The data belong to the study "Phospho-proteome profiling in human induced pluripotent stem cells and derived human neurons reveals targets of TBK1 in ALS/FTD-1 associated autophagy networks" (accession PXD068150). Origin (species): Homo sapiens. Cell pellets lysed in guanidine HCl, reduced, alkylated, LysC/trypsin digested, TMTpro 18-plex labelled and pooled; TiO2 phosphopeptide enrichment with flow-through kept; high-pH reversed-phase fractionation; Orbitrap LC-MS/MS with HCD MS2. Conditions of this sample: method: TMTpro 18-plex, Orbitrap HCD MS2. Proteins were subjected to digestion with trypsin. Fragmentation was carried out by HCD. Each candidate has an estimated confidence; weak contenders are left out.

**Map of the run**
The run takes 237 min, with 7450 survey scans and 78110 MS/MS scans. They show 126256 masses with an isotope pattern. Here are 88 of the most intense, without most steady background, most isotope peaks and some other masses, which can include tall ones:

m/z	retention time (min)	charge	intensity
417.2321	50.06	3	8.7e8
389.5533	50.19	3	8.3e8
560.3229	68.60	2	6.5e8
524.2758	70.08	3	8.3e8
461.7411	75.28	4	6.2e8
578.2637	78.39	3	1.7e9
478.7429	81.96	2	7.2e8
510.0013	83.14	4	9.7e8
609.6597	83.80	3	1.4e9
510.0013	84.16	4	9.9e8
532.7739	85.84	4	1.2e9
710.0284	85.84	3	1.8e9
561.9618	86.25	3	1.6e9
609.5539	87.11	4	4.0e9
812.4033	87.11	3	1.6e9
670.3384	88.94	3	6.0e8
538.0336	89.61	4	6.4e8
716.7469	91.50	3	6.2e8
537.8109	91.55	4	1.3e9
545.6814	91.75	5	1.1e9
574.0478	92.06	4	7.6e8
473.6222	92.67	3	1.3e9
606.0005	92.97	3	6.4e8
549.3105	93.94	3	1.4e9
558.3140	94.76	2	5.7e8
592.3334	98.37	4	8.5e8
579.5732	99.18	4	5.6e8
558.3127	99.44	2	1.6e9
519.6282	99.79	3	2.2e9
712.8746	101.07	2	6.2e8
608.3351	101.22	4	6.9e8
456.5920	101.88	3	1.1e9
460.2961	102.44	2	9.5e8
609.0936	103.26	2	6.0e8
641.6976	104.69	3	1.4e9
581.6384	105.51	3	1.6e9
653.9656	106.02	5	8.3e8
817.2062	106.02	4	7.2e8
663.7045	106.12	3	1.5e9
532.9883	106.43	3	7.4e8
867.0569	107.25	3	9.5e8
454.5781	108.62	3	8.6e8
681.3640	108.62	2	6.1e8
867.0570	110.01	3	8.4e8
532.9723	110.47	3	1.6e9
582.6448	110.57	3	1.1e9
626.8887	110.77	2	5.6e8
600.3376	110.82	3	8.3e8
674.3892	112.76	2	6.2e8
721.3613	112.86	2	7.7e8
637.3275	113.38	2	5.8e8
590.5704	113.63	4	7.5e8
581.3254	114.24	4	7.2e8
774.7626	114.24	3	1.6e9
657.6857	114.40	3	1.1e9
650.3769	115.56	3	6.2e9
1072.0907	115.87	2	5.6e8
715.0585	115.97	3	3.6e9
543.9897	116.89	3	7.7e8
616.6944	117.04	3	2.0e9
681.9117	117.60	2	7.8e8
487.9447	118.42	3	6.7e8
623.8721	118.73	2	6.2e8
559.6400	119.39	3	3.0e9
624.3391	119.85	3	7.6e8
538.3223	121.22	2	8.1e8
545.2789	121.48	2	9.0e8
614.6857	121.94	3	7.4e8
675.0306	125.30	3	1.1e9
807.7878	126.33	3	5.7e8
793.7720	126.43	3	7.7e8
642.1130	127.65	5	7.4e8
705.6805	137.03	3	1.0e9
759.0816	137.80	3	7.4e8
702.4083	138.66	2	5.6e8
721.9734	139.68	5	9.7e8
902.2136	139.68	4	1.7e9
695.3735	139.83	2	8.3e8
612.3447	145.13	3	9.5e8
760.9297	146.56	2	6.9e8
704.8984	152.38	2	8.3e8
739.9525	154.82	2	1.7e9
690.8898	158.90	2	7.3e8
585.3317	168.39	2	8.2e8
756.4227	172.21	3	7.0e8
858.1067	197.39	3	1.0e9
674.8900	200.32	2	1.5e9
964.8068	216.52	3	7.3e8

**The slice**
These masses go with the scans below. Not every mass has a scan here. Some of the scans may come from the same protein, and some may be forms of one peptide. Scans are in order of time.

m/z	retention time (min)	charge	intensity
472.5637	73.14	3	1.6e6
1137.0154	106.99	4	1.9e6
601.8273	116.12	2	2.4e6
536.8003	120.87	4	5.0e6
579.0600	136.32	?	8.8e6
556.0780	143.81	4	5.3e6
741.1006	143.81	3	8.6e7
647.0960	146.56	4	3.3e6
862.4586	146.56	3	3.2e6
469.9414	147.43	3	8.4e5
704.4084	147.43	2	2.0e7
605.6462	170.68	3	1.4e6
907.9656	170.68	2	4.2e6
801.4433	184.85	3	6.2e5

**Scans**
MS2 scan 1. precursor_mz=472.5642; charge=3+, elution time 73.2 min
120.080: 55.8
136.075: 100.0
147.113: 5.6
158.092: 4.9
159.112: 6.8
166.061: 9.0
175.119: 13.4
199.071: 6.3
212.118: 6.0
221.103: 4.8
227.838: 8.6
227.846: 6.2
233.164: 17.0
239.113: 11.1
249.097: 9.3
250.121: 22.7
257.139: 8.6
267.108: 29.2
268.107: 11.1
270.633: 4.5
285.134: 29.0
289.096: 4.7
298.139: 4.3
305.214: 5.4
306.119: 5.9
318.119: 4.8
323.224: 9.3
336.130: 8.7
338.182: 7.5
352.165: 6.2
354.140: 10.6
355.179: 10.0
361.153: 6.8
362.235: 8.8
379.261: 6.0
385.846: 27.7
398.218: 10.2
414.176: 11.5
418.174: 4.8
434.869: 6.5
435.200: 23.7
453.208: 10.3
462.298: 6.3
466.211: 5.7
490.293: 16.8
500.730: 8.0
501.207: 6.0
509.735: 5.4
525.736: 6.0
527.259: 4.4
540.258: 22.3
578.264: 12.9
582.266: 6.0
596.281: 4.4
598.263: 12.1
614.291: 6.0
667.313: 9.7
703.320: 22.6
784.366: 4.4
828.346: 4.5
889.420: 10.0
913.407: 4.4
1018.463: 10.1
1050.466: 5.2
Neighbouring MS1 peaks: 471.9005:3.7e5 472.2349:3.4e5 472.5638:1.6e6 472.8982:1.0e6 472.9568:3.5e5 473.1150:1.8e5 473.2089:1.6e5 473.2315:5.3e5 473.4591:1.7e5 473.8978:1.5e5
Interpretation: [+304.2071]-GQPC[+57.0215]SQNYR picked at isotope +2
ID confidence: possible
Alternative assignments: [+304.2071]-GQPC[+57.0215]SQN[+0.9840]YR picked at isotope +1, unlikely; [+304.2071]-GQPC[+57.0215]SQ[+0.9840]NYR picked at isotope +1, unlikely
Assignments, taking the likeliest candidate:
175.12  y1+
338.18  y2+
667.31  y5+
414.18  y6++
362.24  b1+
490.29  b2+
158.09  y1-NH3+
435.20  y3-NH3+
462.30  a2+
136.08  Y immonium
305.21  cleaved tag

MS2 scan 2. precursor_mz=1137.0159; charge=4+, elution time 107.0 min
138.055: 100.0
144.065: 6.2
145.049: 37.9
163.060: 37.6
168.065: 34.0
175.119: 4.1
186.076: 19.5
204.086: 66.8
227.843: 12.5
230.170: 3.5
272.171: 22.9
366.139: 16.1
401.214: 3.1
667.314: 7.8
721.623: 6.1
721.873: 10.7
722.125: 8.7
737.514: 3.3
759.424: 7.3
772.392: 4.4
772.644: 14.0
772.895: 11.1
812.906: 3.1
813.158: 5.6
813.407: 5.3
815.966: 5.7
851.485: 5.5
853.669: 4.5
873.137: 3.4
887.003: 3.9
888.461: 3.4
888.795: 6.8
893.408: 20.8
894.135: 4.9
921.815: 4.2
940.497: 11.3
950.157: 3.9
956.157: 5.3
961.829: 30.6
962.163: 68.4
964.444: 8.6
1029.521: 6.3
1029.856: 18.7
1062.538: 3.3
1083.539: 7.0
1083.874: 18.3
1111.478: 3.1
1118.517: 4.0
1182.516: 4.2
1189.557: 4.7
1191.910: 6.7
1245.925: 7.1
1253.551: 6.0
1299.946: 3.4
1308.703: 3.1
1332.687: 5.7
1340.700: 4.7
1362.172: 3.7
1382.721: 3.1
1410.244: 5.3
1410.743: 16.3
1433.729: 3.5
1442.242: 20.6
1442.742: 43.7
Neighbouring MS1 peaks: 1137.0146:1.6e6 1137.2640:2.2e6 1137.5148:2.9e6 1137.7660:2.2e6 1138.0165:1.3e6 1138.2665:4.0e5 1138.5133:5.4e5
Interpretation: [+304.2071]-K[+304.2071]FN[+1864.6342]STQIAAM[+15.9949]APEHEEPR
ID confidence: probable
Alternative assignments: none found
Assignments:
175.12  y1+
272.17  y2+
401.21  y3+
667.31  y5+
893.41  y7+
964.44  y8+
1111.48  y9+
1182.52  y10+
1253.55  y11+
737.51  b1+
1118.52  y10-CH4SO+
1189.56  y11-CH4SO+
138.06  HexNAc fragment
144.07  HexNAc fragment
168.07  HexNAc-2H2O
186.08  HexNAc-H2O
204.09  HexNAc
366.14  HexHexNAc
721.62  Y1++++
772.39  Y2++++
812.91  Y3++++
894.14  Y0+++
961.83  Y1+++
1029.52  Y2+++
1083.54  Y3+++
1340.70  Y0++
1442.24  Y1++
721.87  Y1++++ M+1
722.13  Y1++++ M+2
772.64  Y2++++ M+1
772.90  Y2++++ M+2
813.16  Y3++++ M+1
813.41  Y3++++ M+2
962.16  Y1+++ M+1
1029.86  Y2+++ M+1
1083.87  Y3+++ M+1
1442.74  Y1++ M+1

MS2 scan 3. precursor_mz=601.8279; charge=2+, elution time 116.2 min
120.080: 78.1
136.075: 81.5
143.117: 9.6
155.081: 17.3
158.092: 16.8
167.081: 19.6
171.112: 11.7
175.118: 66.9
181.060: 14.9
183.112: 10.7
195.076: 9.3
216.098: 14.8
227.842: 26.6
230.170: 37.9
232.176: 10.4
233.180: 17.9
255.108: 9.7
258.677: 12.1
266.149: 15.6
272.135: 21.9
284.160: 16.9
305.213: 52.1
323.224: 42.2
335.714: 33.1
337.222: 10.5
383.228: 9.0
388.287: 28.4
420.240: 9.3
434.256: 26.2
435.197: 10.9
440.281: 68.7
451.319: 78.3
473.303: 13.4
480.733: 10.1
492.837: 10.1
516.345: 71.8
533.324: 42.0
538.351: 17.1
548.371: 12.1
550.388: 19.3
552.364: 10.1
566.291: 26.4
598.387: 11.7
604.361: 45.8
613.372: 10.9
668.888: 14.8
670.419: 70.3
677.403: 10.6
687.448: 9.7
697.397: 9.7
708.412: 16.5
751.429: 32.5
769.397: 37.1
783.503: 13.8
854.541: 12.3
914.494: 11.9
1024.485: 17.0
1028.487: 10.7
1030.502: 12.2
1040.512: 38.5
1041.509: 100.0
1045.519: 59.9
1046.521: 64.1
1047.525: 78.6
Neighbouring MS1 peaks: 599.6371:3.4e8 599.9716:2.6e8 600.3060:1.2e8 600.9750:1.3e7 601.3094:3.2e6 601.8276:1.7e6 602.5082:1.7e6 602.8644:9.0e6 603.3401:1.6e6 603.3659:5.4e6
Interpretation: [+304.2071]-EVAFYNR
ID confidence: confident
Alternative assignments: none found
Assignments:
175.12  y1+
769.40  y6+
434.26  b1+
533.32  b2+
604.36  b3+
751.43  b4+
914.49  b5+
158.09  y1-NH3+
272.14  y2-NH3+
435.20  y3-NH3+
120.08  F immonium
136.08  Y immonium
305.21  cleaved tag

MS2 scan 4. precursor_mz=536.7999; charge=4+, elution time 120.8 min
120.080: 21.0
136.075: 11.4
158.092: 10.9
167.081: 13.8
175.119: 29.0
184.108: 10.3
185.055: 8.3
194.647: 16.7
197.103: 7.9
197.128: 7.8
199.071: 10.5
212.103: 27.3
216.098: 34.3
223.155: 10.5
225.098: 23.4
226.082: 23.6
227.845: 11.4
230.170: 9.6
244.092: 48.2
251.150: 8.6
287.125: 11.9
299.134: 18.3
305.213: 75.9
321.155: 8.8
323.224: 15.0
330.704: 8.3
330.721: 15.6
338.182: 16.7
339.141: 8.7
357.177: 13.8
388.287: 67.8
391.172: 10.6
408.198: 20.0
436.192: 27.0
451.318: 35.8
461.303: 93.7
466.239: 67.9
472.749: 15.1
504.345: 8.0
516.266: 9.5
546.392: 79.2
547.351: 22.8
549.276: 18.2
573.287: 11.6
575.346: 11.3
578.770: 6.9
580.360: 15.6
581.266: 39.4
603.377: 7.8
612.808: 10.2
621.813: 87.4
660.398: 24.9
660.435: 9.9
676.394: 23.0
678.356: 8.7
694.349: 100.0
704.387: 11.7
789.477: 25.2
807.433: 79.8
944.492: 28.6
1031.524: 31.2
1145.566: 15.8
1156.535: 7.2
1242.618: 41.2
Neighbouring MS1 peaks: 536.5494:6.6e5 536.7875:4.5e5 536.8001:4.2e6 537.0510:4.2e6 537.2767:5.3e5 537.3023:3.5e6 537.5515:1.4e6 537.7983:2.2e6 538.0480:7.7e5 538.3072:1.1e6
Interpretation: LK[+304.2071]NEIPNSHILDQYR
ID confidence: confident
Alternative assignments: none found
Assignments:
175.12  y1+
338.18  y2+
466.24  y3+
581.27  y4+
694.35  y5+
807.43  y6+
944.49  y7+
472.75  y7++
1031.52  y8+
516.27  y8++
1145.57  y9+
573.29  y9++
1242.62  y10+
621.81  y10++
678.36  y11++
546.39  b2+
660.44  b3+
330.72  b3++
789.48  b4+
158.09  y1-NH3+
321.16  y2-NH3+
612.81  y10-H2O++
184.11  internal PN-CO
197.10  internal SH-CO
212.10  internal PN
216.10  internal NE-CO
223.16  internal HI-CO
225.10  internal SH
226.08  internal NE-H2O
244.09  internal NE
251.15  internal HI
299.13  internal PNS
339.14  internal NSH
357.18  internal NEI
436.19  internal PNSH
547.35  internal K[+304.2071]N
549.28  internal PNSHI
676.39  internal K[+304.2071]NE
136.08  Y immonium
305.21  cleaved tag

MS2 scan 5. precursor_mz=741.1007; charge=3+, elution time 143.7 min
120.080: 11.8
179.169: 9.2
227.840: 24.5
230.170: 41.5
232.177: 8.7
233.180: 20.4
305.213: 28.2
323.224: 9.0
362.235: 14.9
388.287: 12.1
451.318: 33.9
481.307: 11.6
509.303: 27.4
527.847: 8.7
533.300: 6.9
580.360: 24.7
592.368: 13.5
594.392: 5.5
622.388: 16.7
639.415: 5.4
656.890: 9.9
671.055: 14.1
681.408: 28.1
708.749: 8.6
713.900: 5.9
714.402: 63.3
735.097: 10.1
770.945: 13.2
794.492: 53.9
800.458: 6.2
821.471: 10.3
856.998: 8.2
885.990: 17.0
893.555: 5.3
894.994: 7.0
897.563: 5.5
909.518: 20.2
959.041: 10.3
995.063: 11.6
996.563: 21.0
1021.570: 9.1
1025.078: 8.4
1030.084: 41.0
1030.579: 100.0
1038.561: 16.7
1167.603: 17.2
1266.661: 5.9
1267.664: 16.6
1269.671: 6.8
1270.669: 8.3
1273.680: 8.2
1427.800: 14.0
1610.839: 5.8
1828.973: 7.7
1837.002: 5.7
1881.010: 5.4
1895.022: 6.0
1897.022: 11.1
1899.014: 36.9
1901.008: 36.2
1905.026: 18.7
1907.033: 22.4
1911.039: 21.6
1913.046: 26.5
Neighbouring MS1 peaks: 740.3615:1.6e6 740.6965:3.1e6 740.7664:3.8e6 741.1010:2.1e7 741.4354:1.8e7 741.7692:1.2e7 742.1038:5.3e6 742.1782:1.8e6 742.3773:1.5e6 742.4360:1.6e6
Interpretation: [+304.2071]-GFLK[+304.2071]EEDLTEK[+304.2071]
ID confidence: confident
Alternative assignments: none found
Assignments:
451.32  y1+
580.36  y2+
681.41  y3+
794.49  y4+
909.52  y5+
1038.56  y6+
1167.60  y7+
800.46  y8++
857.00  y9++
362.24  b1+
509.30  b2+
622.39  b3+
527.85  b4++
592.37  b5++
656.89  b6++
1427.80  b7+
714.40  b7++
770.95  b8++
821.47  b9++
885.99  b10++
481.31  a2+
594.39  a3+
735.10  p-H2O+++
120.08  F immonium
305.21  cleaved tag

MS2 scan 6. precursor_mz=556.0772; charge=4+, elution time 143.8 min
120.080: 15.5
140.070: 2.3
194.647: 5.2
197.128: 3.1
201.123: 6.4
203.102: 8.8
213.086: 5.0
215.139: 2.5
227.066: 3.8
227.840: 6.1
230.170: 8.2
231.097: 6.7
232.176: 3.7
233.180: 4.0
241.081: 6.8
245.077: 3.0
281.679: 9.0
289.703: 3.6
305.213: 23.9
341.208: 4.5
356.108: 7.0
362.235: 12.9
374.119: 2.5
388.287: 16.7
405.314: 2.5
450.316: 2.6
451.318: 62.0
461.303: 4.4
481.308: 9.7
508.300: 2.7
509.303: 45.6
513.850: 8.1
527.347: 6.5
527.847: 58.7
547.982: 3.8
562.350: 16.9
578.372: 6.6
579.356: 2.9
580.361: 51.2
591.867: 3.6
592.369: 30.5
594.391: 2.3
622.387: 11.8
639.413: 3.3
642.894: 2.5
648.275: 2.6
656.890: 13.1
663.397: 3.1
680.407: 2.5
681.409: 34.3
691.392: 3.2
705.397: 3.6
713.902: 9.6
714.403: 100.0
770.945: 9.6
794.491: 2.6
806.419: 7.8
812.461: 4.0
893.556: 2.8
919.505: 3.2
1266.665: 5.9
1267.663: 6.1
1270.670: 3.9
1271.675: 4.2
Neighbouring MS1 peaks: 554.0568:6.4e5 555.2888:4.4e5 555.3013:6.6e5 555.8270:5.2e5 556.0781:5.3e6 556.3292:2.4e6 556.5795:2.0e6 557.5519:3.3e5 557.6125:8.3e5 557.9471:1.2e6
The same neutral mass as scan 5, in a different charge state and at about the same time. Shared peaks include that scan's b5++, b6++, b7++, b8++, y1+, y2+, y3+ and y4+.
Interpretation: [+304.2071]-GFLK[+304.2071]EEDLTEK[+304.2071]
ID confidence: confident
Alternative assignments: none found
Assignments:
451.32  y1+
580.36  y2+
681.41  y3+
341.21  y3++
794.49  y4+
362.24  b1+
509.30  b2+
622.39  b3+
527.85  b4++
592.37  b5++
656.89  b6++
714.40  b7++
770.95  b8++
562.35  y2-H2O+
281.68  y2-H2O++
663.40  y3-H2O+
705.40  b7-H2O++
812.46  b9-H2O++
481.31  a2+
594.39  a3+
197.13  internal LT-H2O
203.10  internal TE-CO
213.09  internal TE-H2O
215.14  internal LT
227.07  internal ED-H2O
231.10  internal TE
245.08  internal ED
356.11  internal EED-H2O
374.12  internal EED
691.39  internal K[+304.2071]EE
806.42  internal K[+304.2071]EED
120.08  F immonium
305.21  cleaved tag

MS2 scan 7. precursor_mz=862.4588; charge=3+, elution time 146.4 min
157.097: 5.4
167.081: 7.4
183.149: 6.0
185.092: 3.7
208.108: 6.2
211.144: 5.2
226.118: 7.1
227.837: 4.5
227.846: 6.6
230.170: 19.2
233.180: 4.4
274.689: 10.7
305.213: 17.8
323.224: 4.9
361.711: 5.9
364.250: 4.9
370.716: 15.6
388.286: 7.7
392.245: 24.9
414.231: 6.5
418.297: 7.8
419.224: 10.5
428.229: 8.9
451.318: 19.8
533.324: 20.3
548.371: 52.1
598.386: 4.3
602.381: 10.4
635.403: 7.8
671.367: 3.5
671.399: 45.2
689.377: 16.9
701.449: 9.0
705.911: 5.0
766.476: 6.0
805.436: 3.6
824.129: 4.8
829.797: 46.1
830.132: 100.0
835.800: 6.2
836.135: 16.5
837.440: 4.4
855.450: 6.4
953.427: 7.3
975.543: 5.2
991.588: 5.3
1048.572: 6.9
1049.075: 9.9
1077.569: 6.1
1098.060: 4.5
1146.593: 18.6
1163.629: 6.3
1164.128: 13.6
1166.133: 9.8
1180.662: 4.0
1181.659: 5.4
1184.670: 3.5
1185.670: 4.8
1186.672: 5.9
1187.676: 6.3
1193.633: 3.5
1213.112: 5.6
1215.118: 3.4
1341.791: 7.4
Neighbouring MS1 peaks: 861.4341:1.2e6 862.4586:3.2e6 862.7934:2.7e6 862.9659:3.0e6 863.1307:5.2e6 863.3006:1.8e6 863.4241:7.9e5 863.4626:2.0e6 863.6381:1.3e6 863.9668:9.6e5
Interpretation: [+304.2071]-SPLVSSSDS[+79.9663]PPRPQPAFK[+304.2071]
ID confidence: confident
Alternative assignments: none found
Assignments:
451.32  y1+
598.39  y2+
766.48  y4+
991.59  y6+
1341.79  y9+
671.40  y9++
392.25  b1+
602.38  b3+
701.45  b4+
1077.57  b8+
705.91  y10-H3PO4++
1048.57  y17-H3PO4++
1146.59  b9-H3PO4+
364.25  a1+
829.80  p-H3PO4+++
305.21  cleaved tag
830.13  p-H3PO4+++ M+1
1049.08  y17-H3PO4++ M+1

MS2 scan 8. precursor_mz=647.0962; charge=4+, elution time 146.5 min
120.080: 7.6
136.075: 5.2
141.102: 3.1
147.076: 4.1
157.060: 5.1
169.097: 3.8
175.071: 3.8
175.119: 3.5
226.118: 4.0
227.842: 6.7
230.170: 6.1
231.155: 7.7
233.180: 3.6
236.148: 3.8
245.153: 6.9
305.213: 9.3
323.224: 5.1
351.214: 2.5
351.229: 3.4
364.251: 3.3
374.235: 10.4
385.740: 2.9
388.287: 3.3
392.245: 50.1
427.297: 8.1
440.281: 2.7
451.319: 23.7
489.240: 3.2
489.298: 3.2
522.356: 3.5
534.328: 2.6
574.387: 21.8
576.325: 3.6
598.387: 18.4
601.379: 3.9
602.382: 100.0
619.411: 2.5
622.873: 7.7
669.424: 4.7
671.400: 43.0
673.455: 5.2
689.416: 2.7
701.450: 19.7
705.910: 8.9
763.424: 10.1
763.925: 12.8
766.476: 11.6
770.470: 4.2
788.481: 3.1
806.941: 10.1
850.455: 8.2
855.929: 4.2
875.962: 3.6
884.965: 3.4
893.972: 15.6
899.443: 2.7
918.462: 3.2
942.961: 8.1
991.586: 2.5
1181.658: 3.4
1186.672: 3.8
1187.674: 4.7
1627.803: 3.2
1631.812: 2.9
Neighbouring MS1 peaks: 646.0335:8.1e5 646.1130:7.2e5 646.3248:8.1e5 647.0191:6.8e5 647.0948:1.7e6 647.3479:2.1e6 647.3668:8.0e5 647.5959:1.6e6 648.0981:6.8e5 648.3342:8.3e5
The same neutral mass as scan 7, at another charge and at about the same time. Shared peaks include that scan's b1+, b3+, b4+, y1+, y2+, y4+, y6+ and y9++.
Interpretation: [+304.2071]-SPLVSSSDS[+79.9663]PPRPQPAFK[+304.2071]
ID confidence: confident
Alternative assignments: none found
Assignments:
451.32  y1+
598.39  y2+
669.42  y3+
766.48  y4+
991.59  y6+
622.87  y8++
671.40  y9++
855.93  y12++
899.44  y13++
942.96  y14++
392.25  b1+
489.30  b2+
602.38  b3+
701.45  b4+
788.48  b5+
705.91  y10-H3PO4++
763.42  y11-H3PO4++
806.94  y12-H3PO4++
850.46  y13-H3PO4++
893.97  y14-H3PO4++
770.47  b5-H2O+
364.25  a1+
574.39  a3+
673.46  a4+
141.10  internal PA-CO
147.08  internal SS-CO
157.06  internal SS-H2O
169.10  internal PA
175.07  internal SS
226.12  internal PQ
351.21  internal PPR
576.33  internal PPRPQ
120.08  F immonium
305.21  cleaved tag
763.93  y11-H3PO4++ M+1

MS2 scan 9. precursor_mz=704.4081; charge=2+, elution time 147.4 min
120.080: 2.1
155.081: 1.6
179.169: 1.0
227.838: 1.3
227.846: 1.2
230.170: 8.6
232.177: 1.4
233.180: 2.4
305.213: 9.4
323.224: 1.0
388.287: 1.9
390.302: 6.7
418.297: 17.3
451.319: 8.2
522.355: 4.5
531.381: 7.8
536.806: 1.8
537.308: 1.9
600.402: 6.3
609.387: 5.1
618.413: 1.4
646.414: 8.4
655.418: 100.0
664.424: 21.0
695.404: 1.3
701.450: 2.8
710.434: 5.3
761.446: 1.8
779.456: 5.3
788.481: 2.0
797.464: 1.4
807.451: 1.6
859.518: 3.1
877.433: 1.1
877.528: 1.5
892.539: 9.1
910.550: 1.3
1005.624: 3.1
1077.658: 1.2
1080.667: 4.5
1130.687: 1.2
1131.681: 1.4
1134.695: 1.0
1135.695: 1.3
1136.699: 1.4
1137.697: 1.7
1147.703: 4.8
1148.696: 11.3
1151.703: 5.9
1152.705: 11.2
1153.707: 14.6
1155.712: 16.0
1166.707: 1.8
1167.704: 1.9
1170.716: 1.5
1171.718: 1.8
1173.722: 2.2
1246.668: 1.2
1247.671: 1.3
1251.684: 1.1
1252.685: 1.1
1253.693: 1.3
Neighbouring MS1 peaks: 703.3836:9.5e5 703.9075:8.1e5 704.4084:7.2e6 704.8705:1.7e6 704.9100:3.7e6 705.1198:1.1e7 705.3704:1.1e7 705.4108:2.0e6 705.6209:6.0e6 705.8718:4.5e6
Interpretation: [+304.2071]-LLS[+79.9663]TSAK[+304.2071]
ID confidence: probable
Alternative assignments: [+304.2071]-LLST[+79.9663]SAK[+304.2071], unlikely
Assignments, taking the likeliest candidate:
451.32  y1+
522.36  y2+
609.39  y3+
710.43  y4+
877.43  y5+
418.30  b1+
531.38  b2+
779.46  y5-H3PO4+
892.54  y6-H3PO4+
600.40  b3-H3PO4+
701.45  b4-H3PO4+
788.48  b5-H3PO4+
859.52  b6-H3PO4+
390.30  a1+
655.42  p-H3PO4++
695.40  p-H2O++
305.21  cleaved tag

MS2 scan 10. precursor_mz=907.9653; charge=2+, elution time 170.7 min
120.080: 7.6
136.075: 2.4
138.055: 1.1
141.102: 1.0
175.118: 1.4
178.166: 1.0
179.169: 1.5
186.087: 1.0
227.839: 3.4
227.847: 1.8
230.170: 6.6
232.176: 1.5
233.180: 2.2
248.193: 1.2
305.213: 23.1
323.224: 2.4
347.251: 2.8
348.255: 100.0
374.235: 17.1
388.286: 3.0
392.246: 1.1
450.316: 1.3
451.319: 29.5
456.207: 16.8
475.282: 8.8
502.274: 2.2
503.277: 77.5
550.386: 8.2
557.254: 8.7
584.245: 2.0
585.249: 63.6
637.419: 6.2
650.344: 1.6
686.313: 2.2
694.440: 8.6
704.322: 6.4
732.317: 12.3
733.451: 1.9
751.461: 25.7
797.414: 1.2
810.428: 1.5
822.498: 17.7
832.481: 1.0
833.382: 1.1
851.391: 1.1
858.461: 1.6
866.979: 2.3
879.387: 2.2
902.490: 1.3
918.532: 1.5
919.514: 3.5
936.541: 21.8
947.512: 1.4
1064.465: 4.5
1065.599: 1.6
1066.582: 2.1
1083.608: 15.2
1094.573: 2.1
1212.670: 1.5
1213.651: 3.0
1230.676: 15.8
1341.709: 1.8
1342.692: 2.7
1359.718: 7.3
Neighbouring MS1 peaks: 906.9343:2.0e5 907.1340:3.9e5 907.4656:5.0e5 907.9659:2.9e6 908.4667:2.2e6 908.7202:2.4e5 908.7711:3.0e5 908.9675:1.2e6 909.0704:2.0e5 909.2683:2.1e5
Interpretation: [+304.2071]-C[+47.9847]EFFNAGGSVK[+304.2071]
ID confidence: probable
Alternative assignments: none found
Assignments:
451.32  y1+
550.39  y2+
637.42  y3+
694.44  y4+
751.46  y5+
822.50  y6+
936.54  y7+
1083.61  y8+
1230.68  y9+
1359.72  y10+
456.21  b1+
585.25  b2+
732.32  b3+
879.39  b4+
1064.47  b6+
733.45  y5-H2O+
918.53  y7-H2O+
919.51  y7-NH3+
1065.60  y8-H2O+
1066.58  y8-NH3+
1212.67  y9-H2O+
1213.65  y9-NH3+
1341.71  y10-H2O+
1342.69  y10-NH3+
557.25  a2+
704.32  a3+
851.39  a4+
186.09  internal NA
120.08  F immonium
305.21  cleaved tag

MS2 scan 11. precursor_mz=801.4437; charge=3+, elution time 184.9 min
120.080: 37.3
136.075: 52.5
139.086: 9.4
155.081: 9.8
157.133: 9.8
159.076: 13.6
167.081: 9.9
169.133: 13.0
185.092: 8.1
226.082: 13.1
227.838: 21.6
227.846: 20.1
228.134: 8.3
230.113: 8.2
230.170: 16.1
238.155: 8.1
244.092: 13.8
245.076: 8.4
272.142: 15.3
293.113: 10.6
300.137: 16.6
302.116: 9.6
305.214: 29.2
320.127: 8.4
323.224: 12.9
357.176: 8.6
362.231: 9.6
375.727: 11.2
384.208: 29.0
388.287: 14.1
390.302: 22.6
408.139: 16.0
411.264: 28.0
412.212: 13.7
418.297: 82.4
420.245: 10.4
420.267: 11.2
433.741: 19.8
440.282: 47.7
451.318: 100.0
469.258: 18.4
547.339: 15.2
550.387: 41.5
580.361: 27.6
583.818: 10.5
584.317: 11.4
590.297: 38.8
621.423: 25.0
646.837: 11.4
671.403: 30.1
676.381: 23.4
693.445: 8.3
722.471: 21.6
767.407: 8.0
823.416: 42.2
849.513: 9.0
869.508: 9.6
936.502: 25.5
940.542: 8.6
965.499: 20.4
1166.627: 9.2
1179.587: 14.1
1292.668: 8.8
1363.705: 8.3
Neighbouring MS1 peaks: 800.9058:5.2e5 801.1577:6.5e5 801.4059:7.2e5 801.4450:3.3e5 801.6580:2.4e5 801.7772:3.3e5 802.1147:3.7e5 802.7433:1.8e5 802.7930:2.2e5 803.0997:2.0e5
Interpretation: [+304.2071]-LEEM[+15.9949]INELAVAM[+15.9949]TAVK[+304.2071]
ID confidence: confident
Alternative assignments: none found
Assignments:
451.32  y1+
550.39  y2+
621.42  y3+
722.47  y4+
869.51  y5+
940.54  y6+
418.30  b1+
547.34  b2+
676.38  b3+
823.42  b4+
936.50  b5+
1179.59  b7+
1292.67  b8+
1363.71  b9+
390.30  a1+
302.12  internal AM[+15.9949]T-H2O
320.13  internal AM[+15.9949]T
357.18  internal INE
305.21  cleaved tag

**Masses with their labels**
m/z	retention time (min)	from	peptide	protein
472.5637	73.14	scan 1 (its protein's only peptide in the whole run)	[+304.2071]-GQPC[+57.0215]SQNYR picked at isotope +2 (uncertain)	PPA2 (rests on one peptide)
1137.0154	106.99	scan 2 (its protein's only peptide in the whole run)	[+304.2071]-K[+304.2071]FN[+1864.6342]STQIAAM[+15.9949]APEHEEPR	GXYLT1 (rests on one peptide)
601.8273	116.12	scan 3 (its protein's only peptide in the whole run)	[+304.2071]-EVAFYNR	CTU2 (rests on one peptide)
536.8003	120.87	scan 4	LK[+304.2071]NEIPNSHILDQYR	CBS
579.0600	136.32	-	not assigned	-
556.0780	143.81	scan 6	[+304.2071]-GFLK[+304.2071]EEDLTEK[+304.2071]	CBS
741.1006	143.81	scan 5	[+304.2071]-GFLK[+304.2071]EEDLTEK[+304.2071]	CBS
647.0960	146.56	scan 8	[+304.2071]-SPLVSSSDS[+79.9663]PPRPQPAFK[+304.2071]	RTN4
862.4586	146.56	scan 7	[+304.2071]-SPLVSSSDS[+79.9663]PPRPQPAFK[+304.2071]	RTN4
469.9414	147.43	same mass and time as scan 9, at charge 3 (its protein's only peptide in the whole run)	[+304.2071]-LLS[+79.9663]TSAK[+304.2071] (site uncertain)	UBE2E1 (rests on one peptide)
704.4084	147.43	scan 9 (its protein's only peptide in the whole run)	[+304.2071]-LLS[+79.9663]TSAK[+304.2071] (site uncertain)	UBE2E1 (rests on one peptide)
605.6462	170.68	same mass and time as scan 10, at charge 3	[+304.2071]-C[+47.9847]EFFNAGGSVK[+304.2071]	CBS
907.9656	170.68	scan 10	[+304.2071]-C[+47.9847]EFFNAGGSVK[+304.2071]	CBS
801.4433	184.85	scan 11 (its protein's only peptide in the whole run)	[+304.2071]-LEEM[+15.9949]INELAVAM[+15.9949]TAVK[+304.2071]	TMED2 (rests on one peptide)

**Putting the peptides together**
- Scans 4, 5, 6 and 10: 3 peptides of Cystathionine beta-synthase (CBS, P35520). These scans cover residues 109-119, 210-224 and 395-405 of its 551 residues.